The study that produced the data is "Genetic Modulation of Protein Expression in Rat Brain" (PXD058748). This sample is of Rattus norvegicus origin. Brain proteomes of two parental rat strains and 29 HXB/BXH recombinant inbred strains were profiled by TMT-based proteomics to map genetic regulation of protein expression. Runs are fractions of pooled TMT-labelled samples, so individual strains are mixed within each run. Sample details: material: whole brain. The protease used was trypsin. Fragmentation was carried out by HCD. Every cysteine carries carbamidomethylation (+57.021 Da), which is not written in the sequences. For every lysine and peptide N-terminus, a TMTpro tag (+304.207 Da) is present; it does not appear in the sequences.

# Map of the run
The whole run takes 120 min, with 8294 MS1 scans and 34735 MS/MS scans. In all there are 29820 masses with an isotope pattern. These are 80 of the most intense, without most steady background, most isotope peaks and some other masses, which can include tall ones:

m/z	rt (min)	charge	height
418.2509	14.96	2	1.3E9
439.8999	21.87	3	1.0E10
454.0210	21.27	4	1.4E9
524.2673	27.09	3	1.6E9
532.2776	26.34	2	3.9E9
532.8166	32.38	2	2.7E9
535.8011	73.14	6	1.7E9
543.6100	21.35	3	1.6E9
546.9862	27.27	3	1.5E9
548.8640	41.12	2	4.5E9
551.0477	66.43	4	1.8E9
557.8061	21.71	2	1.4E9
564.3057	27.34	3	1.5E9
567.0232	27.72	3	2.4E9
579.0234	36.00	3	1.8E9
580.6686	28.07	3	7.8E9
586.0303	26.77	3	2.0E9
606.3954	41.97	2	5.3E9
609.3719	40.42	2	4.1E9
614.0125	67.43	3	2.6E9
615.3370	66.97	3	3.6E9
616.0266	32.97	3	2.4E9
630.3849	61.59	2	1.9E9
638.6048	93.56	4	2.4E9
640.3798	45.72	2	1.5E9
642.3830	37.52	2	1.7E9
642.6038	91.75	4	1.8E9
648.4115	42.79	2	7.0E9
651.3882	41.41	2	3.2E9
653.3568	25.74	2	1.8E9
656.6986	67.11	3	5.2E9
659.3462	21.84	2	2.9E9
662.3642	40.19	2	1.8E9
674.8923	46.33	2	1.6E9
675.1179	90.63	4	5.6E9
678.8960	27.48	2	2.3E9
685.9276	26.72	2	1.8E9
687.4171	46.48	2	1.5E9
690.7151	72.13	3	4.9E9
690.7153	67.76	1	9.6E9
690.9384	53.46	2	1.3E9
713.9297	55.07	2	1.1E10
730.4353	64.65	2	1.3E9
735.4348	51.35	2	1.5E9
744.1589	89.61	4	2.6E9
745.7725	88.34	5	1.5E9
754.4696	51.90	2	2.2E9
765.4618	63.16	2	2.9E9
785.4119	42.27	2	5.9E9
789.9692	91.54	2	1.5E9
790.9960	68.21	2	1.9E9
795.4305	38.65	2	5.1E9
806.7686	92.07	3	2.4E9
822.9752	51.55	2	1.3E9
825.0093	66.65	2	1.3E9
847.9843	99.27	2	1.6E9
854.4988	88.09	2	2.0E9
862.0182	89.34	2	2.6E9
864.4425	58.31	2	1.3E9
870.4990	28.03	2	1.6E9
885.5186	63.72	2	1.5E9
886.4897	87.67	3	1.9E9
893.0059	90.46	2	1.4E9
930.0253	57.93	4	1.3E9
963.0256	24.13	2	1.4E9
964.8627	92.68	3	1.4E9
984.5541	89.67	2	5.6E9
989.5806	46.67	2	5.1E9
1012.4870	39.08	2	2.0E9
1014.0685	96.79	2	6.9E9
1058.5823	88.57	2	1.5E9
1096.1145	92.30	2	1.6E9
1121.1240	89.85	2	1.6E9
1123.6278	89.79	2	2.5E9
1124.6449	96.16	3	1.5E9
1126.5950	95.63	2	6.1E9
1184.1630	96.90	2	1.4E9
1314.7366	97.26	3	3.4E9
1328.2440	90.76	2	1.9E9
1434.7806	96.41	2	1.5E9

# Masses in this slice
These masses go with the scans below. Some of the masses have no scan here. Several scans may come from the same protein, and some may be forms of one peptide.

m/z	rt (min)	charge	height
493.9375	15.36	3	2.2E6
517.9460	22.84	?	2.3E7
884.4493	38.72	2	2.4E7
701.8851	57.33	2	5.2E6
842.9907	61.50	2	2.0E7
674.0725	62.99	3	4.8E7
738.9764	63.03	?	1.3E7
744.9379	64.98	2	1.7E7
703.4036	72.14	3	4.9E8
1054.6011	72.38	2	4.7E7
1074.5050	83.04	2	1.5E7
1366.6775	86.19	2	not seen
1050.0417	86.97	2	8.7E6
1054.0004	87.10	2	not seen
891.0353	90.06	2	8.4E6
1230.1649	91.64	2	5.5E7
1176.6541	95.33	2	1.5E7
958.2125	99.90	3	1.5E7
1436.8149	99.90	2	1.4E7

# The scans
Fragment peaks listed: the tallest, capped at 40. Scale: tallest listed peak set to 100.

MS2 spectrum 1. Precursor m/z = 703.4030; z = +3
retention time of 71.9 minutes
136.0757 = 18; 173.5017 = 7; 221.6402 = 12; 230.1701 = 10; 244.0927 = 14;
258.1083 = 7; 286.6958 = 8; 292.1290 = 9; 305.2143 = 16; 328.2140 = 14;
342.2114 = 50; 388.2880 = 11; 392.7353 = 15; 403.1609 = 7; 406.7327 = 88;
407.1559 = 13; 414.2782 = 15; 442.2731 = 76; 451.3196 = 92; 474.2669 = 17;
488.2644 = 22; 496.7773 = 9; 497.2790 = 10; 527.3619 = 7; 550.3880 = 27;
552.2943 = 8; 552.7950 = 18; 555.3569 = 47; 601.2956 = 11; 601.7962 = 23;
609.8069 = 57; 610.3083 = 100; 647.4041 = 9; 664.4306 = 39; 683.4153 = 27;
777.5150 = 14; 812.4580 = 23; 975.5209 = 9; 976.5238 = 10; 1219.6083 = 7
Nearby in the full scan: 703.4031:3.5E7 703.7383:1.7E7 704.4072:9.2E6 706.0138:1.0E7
Interpreted peaks:
451.3196: y1
550.3880: y2
664.4306: y3
777.5150: y4
442.2731: b1
221.6402: b1(2+)
555.3569: b2
683.4153: b3
342.2114: b3(2+)
812.4580: b4
406.7327: b4(2+)
975.5209: b5
488.2644: b5(2+)
552.2943: b6(2+)
609.8069: b7(2+)
647.4041: y3-NH3
601.2956: b7-NH3(2+)
414.2782: a1
527.3619: a2
244.0927: QD internal
258.1083: QE internal
292.1290: YQ internal
407.1559: YQD internal
136.0757: immonium Y
305.2143: intact tag
976.5238: b5 iso1
Assignment: HLQEYQDLLNVK (0.99)

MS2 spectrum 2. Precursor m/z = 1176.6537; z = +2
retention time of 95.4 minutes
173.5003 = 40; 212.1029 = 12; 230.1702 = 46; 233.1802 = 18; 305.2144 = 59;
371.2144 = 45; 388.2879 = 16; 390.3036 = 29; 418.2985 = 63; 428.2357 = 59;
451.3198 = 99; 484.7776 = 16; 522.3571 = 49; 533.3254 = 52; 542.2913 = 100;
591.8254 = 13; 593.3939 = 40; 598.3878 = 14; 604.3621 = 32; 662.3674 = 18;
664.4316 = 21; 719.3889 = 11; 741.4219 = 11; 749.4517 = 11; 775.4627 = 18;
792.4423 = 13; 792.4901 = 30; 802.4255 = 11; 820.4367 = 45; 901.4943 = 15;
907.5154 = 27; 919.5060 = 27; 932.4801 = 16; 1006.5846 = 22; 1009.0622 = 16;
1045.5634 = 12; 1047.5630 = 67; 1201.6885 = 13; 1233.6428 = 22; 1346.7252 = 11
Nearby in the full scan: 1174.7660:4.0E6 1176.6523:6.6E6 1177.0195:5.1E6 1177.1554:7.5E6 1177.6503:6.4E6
Interpreted peaks:
451.3198: y1
522.3571: y2
593.3939: y3
664.4316: y4
792.4901: y5
907.5154: y6
1006.5846: y7
418.2985: b1
533.3254: b2
662.3674: b3
719.3889: b4
820.4367: b5
919.5060: b6
1047.5630: b7
1233.6428: b8
1346.7252: b9
775.4627: y5-NH3
802.4255: b5-H2O
901.4943: b6-H2O
390.3036: a1
792.4423: a5
305.2144: intact tag
Assignment: LDEGTVQWIVDQAAAK (0.99)

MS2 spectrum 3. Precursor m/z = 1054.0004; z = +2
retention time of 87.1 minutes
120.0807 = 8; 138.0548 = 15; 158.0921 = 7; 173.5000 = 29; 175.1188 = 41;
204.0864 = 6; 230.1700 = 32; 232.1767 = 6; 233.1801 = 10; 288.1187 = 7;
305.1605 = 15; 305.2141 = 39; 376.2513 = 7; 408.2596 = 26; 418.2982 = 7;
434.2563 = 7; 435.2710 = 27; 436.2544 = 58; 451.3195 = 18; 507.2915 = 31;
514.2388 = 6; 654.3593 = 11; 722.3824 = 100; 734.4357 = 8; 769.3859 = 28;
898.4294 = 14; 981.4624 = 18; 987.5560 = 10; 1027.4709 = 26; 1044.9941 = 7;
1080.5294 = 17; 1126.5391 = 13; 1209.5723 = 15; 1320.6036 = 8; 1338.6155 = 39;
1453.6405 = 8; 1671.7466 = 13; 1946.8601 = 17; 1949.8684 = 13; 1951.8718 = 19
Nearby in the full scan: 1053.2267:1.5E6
Interpreted peaks:
175.1188: y1
435.2710: y3
722.3824: y6
981.4624: y9
1080.5294: y10
1209.5723: y11
1338.6155: y12
1453.6405: y13
1671.7466: y15
436.2544: b1
507.2915: b2
654.3593: b3
769.3859: b4
898.4294: b5
1027.4709: b6
1126.5391: b7
158.0921: y1-NH3
305.1605: y2-NH3
1320.6036: y12-H2O
408.2596: a1
1044.9941: precursor-H2O(2+)
288.1187: SAE internal
120.0807: immonium F
305.2141: intact tag
Assignment: MAFDEEVGSDSAELFR (0.99)

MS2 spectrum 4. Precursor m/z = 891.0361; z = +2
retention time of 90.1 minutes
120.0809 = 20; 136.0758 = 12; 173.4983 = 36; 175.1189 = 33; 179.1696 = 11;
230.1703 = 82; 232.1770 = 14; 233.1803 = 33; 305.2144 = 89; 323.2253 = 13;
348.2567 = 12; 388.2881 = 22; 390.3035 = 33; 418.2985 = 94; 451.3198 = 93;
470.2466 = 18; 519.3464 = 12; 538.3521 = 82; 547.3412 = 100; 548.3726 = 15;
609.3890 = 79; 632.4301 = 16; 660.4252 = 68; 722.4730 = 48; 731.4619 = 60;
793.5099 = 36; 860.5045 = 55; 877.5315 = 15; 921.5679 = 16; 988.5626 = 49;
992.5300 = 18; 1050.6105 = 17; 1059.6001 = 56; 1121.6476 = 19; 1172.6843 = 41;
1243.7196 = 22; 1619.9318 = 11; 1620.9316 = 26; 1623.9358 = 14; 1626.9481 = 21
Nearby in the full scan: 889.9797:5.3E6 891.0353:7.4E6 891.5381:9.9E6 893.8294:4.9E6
Interpreted peaks:
451.3198: y1
538.3521: y2
609.3890: y3
722.4730: y4
793.5099: y5
921.5679: y6
1050.6105: y7
1121.6476: y8
418.2985: b1
547.3412: b2
660.4252: b3
731.4619: b4
860.5045: b5
988.5626: b6
1059.6001: b7
1172.6843: b8
1243.7196: b9
390.3035: a1
519.3464: a2
632.4301: a3
305.2144: intact tag
Assignment: LELAEQALASK (0.99)

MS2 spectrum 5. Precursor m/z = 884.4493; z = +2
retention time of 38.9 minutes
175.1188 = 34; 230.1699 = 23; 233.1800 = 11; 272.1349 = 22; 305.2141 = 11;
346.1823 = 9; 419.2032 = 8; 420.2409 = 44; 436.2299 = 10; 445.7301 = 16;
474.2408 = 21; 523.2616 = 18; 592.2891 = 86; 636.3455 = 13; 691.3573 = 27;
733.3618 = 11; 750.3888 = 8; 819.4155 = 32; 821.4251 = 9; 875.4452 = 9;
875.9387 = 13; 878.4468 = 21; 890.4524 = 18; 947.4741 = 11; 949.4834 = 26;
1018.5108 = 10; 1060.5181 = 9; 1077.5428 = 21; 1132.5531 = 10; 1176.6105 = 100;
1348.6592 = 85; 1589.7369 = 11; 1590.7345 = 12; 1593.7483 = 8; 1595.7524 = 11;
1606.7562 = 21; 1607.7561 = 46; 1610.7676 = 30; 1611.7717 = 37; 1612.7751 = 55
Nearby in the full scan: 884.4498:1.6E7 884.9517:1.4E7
Interpreted peaks:
175.1188: y1
436.2299: y3
523.2616: y4
636.3455: y5
750.3888: y6
821.4251: y7
878.4468: y8
949.4834: y9
1077.5428: y10
1176.6105: y11
1348.6592: y13
420.2409: b1
592.2891: b3
691.3573: b4
819.4155: b5
890.4524: b6
947.4741: b7
1018.5108: b8
1132.5531: b9
272.1349: y2-NH3
419.2032: y3-NH3
733.3618: y6-NH3
1060.5181: y10-NH3
875.4452: precursor-H2O(2+)
875.9387: precursor-NH3(2+)
305.2141: intact tag
Assignment: DGDVQAGANLSFNR (0.99)

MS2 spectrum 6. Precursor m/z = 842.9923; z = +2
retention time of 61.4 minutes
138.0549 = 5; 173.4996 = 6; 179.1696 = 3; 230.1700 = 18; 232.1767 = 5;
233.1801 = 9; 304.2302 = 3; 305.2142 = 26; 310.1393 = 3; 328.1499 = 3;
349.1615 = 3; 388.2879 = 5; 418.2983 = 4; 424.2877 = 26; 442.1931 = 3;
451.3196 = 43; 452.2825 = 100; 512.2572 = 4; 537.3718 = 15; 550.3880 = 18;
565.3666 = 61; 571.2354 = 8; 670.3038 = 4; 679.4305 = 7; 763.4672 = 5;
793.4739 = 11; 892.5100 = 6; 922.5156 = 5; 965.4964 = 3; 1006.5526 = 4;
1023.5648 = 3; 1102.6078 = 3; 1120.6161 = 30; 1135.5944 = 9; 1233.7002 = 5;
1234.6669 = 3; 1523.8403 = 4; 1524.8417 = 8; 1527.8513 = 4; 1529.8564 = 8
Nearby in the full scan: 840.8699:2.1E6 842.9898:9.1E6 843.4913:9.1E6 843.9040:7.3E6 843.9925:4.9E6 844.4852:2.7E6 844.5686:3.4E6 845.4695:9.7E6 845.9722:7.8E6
Interpreted peaks:
451.3196: y1
550.3880: y2
679.4305: y3
793.4739: y4
922.5156: y5
1023.5648: y6
1120.6161: y7
1233.7002: y8
452.2825: b1
565.3666: b2
763.4672: b4
892.5100: b5
1006.5526: b6
1135.5944: b7
1234.6669: b8
1102.6078: y7-H2O
424.2877: a1
537.3718: a2
310.1393: PTE-H2O internal
328.1499: PTE internal
442.1931: PTEN internal
571.2354: PTENE internal
670.3038: PTENEV internal
305.2142: intact tag
Assignment: FLPTENEVK (0.99)

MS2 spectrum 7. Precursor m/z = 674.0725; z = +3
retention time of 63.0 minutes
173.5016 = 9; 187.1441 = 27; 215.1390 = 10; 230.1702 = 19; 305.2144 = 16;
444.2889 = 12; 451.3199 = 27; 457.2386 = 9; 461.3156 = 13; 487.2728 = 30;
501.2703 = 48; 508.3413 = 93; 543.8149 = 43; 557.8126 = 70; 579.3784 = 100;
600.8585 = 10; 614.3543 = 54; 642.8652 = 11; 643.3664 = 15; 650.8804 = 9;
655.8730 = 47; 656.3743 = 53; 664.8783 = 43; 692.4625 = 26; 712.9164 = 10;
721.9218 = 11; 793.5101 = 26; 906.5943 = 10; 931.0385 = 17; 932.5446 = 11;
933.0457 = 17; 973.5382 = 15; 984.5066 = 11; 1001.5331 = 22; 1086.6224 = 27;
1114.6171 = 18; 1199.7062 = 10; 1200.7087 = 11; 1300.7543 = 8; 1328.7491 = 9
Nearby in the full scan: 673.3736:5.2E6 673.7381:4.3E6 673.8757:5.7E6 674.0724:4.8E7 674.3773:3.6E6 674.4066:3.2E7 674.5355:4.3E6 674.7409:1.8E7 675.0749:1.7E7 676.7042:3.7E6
Interpreted peaks:
451.3199: y1
508.3413: y2
579.3784: y3
692.4625: y4
793.5101: y5
906.5943: y6
461.3156: b1
1001.5331: b7
501.2703: b7(2+)
1114.6171: b8
557.8126: b8(2+)
614.3543: b9(2+)
1328.7491: b10
664.8783: b10(2+)
457.2386: b6-NH3(2+)
984.5066: b7-NH3
655.8730: b10-H2O(2+)
973.5382: a7
1086.6224: a8
1300.7543: a10
187.1441: LT-CO internal
215.1390: LT internal
305.2144: intact tag
656.3743: b10-H2O(2+) iso1
Assignment: RPGEEGAILTLAGK (0.99)

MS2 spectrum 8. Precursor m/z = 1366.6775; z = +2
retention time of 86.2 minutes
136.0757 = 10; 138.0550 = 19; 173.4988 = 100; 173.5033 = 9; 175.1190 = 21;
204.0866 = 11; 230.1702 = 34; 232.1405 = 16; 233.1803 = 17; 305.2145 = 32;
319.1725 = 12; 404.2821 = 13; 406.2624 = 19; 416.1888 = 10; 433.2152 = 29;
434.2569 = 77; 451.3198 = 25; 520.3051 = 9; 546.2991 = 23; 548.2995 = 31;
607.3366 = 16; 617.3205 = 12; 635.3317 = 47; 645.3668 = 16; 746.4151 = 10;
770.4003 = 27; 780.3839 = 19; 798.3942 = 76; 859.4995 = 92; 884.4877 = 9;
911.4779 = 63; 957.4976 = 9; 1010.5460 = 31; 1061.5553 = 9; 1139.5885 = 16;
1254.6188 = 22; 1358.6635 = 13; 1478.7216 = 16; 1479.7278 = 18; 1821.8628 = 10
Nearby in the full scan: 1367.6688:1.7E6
Interpreted peaks:
175.1190: y1
232.1405: y2
319.1725: y3
433.2152: y4
546.2991: y5
645.3668: y6
746.4151: y7
859.4995: y8
1061.5553: y10
1478.7216: y14
1821.8628: y17
434.2569: b1
548.2995: b2
635.3317: b3
798.3942: b4
911.4779: b5
1010.5460: b6
1139.5885: b7
1254.6188: b8
416.1888: y4-NH3
957.4976: y9-NH3
617.3205: b3-H2O
780.3839: b4-H2O
406.2624: a1
520.3051: a2
607.3366: a3
770.4003: a4
136.0757: immonium Y
305.2145: intact tag
1479.7278: y14 iso1
Assignment: ENSYIVEDICSGSDLTVINSGR (0.90)

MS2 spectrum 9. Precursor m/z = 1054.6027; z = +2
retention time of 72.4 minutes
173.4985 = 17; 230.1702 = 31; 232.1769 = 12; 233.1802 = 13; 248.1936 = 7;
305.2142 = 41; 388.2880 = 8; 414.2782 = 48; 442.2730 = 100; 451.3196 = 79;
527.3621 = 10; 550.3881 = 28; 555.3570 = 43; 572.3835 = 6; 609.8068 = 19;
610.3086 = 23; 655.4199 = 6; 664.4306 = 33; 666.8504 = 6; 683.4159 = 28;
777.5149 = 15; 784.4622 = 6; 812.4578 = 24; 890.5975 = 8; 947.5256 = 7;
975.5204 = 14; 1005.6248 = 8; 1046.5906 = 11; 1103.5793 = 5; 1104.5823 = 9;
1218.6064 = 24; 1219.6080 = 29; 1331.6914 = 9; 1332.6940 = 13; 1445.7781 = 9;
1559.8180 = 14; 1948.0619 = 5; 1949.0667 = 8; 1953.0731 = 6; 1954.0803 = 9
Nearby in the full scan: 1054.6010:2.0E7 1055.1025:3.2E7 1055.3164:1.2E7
The same neutral mass as scan 1, in a different charge state and at about the same time. The peaks in common include that scan's b3, b4, b5, b7(2+), y1, y2, y3 and y4.
Interpreted peaks:
451.3196: y1
550.3881: y2
664.4306: y3
777.5149: y4
890.5975: y5
1005.6248: y6
442.2730: b1
555.3570: b2
683.4159: b3
812.4578: b4
975.5204: b5
1103.5793: b6
1218.6064: b7
609.8068: b7(2+)
1331.6914: b8
414.2782: a1
527.3621: a2
655.4199: a3
784.4622: a4
947.5256: a5
305.2142: intact tag
610.3086: b7(2+) iso1
1219.6080: b7 iso1
1332.6940: b8 iso1
Assignment: HLQEYQDLLNVK (0.99)

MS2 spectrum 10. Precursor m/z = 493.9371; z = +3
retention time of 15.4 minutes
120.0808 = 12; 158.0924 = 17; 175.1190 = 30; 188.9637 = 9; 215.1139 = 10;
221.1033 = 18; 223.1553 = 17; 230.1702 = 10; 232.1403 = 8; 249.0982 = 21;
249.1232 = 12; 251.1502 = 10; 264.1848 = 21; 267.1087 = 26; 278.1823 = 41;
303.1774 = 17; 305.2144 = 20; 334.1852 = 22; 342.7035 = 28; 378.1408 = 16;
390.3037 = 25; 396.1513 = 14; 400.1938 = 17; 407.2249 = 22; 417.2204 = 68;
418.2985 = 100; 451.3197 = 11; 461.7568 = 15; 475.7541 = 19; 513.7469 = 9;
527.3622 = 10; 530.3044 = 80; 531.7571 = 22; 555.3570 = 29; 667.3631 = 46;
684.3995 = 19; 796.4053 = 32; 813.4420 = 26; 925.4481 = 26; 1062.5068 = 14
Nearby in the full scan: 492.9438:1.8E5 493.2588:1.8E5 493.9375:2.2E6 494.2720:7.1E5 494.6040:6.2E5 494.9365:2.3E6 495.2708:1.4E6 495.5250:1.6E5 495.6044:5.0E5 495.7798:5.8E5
Interpreted peaks:
175.1190: y1
232.1403: y2
303.1774: y3
417.2204: y4
530.3044: y5
667.3631: y6
334.1852: y6(2+)
796.4053: y7
925.4481: y8
1062.5068: y9
531.7571: y9(2+)
418.2985: b1
555.3570: b2
278.1823: b2(2+)
684.3995: b3
342.7035: b3(2+)
813.4420: b4
407.2249: b4(2+)
475.7541: b5(2+)
158.0924: y1-NH3
215.1139: y2-NH3
400.1938: y4-NH3
390.3037: a1
527.3622: a2
223.1553: HI-CO internal
249.0982: HE-H2O internal
251.1502: HI internal
267.1087: HE internal
378.1408: HEE-H2O internal
396.1513: HEE internal
305.2144: intact tag
Assignment: LHEEHINAGR (0.99)

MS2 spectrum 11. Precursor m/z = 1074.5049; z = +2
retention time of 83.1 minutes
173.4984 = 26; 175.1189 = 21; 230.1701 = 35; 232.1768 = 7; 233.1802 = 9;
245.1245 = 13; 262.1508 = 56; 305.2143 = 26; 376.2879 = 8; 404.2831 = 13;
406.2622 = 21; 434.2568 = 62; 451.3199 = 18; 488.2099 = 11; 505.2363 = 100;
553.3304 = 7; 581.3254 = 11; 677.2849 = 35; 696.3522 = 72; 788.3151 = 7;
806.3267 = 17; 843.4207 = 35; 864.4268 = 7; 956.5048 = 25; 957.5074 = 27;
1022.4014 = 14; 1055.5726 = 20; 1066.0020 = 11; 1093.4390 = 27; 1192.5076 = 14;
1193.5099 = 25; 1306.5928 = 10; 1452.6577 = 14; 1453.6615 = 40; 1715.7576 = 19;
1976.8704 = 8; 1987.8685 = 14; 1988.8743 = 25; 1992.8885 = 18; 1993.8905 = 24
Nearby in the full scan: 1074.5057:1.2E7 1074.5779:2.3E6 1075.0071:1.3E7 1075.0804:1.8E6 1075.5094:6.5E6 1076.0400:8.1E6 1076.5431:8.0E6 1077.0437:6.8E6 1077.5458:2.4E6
Interpreted peaks:
175.1189: y1
262.1508: y2
505.2363: y4
677.2849: y6
806.3267: y7
1022.4014: y9
1093.4390: y10
1192.5076: y11
1452.6577: y13
434.2568: b1
581.3254: b2
696.3522: b3
843.4207: b4
956.5048: b5
1055.5726: b6
245.1245: y2-NH3
488.2099: y4-NH3
788.3151: y7-H2O
406.2622: a1
553.3304: a2
1066.0020: precursor-NH3(2+)
305.2143: intact tag
957.5074: b5 iso1
Assignment: EFDFLVASEEGDNESR (0.99)

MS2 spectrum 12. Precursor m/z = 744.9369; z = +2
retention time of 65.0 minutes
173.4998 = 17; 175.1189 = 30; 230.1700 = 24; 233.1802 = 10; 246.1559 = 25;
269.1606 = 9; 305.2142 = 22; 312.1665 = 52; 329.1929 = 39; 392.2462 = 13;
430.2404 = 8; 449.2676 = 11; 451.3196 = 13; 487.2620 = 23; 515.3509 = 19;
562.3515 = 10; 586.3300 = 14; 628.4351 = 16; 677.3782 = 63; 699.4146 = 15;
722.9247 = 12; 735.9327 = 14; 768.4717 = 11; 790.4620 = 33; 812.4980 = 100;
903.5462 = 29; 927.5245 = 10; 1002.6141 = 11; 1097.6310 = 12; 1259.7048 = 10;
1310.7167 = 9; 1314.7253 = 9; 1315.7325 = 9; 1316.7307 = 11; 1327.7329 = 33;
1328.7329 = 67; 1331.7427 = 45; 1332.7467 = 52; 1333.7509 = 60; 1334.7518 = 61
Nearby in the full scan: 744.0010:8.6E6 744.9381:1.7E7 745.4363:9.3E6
Interpreted peaks:
175.1189: y1
329.1929: y3
430.2404: y4
487.2620: y5
586.3300: y6
699.4146: y7
812.4980: y8
927.5245: y9
1097.6310: y11
392.2462: b1
449.2676: b2
562.3515: b3
677.3782: b4
790.4620: b5
903.5462: b6
1002.6141: b7
312.1665: y3-NH3
735.9327: precursor-H2O(2+)
305.2142: intact tag
Assignment: SGIDILVGTPGR (0.99)

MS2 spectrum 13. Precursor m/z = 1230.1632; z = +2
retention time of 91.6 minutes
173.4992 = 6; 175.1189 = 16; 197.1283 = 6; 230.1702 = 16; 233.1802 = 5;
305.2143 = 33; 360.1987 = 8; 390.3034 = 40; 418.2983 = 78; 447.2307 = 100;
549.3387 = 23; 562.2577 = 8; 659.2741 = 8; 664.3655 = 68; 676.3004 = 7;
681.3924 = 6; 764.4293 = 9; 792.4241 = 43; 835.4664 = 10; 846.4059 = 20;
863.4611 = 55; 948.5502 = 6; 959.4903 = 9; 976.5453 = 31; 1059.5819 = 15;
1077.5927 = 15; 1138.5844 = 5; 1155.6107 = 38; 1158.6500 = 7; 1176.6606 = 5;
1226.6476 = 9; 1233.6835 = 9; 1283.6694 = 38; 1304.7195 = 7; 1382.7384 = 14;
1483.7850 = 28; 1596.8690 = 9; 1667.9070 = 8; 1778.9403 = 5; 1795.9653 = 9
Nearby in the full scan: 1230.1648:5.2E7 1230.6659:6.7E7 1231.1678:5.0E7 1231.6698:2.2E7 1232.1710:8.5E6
Interpreted peaks:
175.1189: y1
360.1987: y4
447.2307: y5
562.2577: y6
676.3004: y7
846.4059: y9
959.4903: y10
1155.6107: y12
1226.6476: y13
1283.6694: y14
1382.7384: y15
1483.7850: y16
1596.8690: y17
1667.9070: y18
1795.9653: y19
418.2983: b1
549.3387: b2
664.3655: b3
792.4241: b4
863.4611: b5
976.5453: b6
1077.5927: b7
1176.6606: b8
1233.6835: b9
1304.7195: b10
659.2741: y7-NH3
1138.5844: y12-NH3
1778.9403: y19-NH3
1059.5819: b7-H2O
1158.6500: b8-H2O
390.3034: a1
764.4293: a4
835.4664: a5
948.5502: a6
197.1283: PV internal
305.2143: intact tag
Assignment: IMDQAITVGAPVIGLNDSGGAR (0.99)

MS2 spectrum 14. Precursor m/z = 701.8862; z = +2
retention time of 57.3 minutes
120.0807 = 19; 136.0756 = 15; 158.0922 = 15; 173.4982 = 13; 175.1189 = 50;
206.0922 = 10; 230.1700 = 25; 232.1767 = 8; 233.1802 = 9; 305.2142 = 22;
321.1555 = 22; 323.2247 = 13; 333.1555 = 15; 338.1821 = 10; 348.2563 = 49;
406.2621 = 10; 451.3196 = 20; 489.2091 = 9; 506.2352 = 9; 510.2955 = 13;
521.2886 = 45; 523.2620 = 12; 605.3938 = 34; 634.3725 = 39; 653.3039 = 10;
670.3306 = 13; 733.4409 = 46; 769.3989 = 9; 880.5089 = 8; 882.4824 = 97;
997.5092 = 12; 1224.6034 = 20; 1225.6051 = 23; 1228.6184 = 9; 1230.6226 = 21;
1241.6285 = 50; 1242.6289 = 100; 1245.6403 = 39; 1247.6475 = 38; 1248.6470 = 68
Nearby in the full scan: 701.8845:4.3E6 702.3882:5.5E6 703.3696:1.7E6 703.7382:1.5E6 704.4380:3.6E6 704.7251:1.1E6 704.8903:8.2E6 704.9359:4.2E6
Interpreted peaks:
175.1189: y1
338.1821: y2
523.2620: y4
670.3306: y5
769.3989: y6
882.4824: y7
997.5092: y8
406.2621: b1
521.2886: b2
634.3725: b3
733.4409: b4
880.5089: b5
158.0922: y1-NH3
321.1555: y2-NH3
506.2352: y4-NH3
653.3039: y5-NH3
333.1555: FGQ internal
120.0807: immonium F
136.0756: immonium Y
305.2142: intact tag
Assignment: TDLVFGQYR (0.99)

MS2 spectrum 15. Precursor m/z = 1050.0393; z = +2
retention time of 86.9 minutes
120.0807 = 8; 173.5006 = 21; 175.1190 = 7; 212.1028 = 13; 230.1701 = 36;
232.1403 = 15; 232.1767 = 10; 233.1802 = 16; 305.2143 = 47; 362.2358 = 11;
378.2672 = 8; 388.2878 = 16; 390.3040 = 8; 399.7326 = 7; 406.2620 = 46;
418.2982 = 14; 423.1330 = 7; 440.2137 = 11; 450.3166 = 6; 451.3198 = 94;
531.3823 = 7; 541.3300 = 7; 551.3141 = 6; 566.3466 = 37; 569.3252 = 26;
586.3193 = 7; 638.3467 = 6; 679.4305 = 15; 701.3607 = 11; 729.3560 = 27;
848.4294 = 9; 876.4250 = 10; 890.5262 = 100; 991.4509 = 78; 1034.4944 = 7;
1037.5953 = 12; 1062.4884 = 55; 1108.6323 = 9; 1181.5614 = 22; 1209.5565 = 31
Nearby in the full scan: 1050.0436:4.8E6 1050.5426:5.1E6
Interpreted peaks:
451.3198: y1
566.3466: y2
679.4305: y3
890.5262: y5
1037.5953: y6
1108.6323: y7
406.2620: b1
569.3252: b2
729.3560: b3
876.4250: b4
991.4509: b5
1062.4884: b6
1209.5565: b7
551.3141: b2-H2O
378.2672: a1
541.3300: a2
701.3607: a3
848.4294: a4
1034.4944: a6
1181.5614: a7
212.1028: PN internal
423.1330: CFD internal
440.2137: PNID internal
120.0807: immonium F
305.2143: intact tag
Assignment: TYCFDAFPNIDK (0.99)

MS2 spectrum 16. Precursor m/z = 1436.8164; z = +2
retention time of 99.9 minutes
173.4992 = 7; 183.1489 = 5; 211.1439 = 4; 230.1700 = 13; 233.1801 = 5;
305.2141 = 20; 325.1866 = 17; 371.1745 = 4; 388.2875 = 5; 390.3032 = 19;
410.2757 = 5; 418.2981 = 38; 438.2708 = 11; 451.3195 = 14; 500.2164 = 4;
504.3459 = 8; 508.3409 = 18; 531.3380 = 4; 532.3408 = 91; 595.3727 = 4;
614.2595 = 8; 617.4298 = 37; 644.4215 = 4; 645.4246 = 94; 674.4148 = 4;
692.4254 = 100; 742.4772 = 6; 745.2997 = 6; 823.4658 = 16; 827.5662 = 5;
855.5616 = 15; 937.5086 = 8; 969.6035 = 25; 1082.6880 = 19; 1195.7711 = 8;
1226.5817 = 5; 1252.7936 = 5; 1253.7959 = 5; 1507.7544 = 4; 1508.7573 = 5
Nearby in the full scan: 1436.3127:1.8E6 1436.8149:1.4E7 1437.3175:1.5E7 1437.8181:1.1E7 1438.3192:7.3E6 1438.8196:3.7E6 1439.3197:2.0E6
Interpreted peaks:
451.3195: y1
508.3409: y2
595.3727: y3
692.4254: y4
823.4658: y5
937.5086: y6
1226.5817: y8
1507.7544: y11
418.2981: b1
532.3408: b2
645.4246: b3
742.4772: b4
855.5616: b5
969.6035: b6
1082.6880: b7
1195.7711: b8
1252.7936: b9
674.4148: y4-H2O
390.3032: a1
504.3459: a2
617.4298: a3
827.5662: a5
183.1489: LP-CO internal
211.1439: LP internal
325.1866: NLP internal
371.1745: PLC internal
438.2708: NLPI internal
500.2164: PLCE internal
614.2595: PLCEN internal
745.2997: PLCENM internal
305.2141: intact tag
1253.7959: b9 iso1
1508.7573: y11 iso1
Assignment: LNLPINIIGLAPLCENMPSGK (0.99)

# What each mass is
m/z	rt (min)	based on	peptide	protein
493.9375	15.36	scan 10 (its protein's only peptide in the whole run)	LHEEHINAGR	Stx17 (rests on one peptide)
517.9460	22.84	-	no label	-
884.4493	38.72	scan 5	DGDVQAGANLSFNR	Dync1i1
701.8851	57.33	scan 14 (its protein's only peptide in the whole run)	TDLVFGQYR	Bckdha (rests on one peptide)
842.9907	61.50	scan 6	FLPTENEVK	Fmnl2
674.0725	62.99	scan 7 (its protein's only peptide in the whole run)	RPGEEGAILTLAGK	Tomm40l (rests on one peptide)
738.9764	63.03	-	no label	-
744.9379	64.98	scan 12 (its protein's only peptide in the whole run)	SGIDILVGTPGR	Ddx21 (rests on one peptide)
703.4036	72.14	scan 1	HLQEYQDLLNVK	Gfap
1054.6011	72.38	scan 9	HLQEYQDLLNVK	Gfap
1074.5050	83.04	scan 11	EFDFLVASEEGDNESR	Strn
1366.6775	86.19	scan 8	ENSYIVEDICSGSDLTVINSGR	Plppr4
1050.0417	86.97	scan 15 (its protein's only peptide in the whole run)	TYCFDAFPNIDK	Abhd17b (rests on one peptide)
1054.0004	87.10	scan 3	MAFDEEVGSDSAELFR	Sbf1
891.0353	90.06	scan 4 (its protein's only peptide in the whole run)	LELAEQALASK	Optn (rests on one peptide)
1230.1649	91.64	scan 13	IMDQAITVGAPVIGLNDSGGAR	Pccb
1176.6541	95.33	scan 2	LDEGTVQWIVDQAAAK	Sbf1
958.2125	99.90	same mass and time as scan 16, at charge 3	LNLPINIIGLAPLCENMPSGK	Lap3
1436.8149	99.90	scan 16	LNLPINIIGLAPLCENMPSGK	Lap3

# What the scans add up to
- Scans 2 and 3: 2 peptides of SET binding factor 1 (Sbf1, M0RAP5). These scans cover residues 508-523 and 993-1008 of its 1893 residues.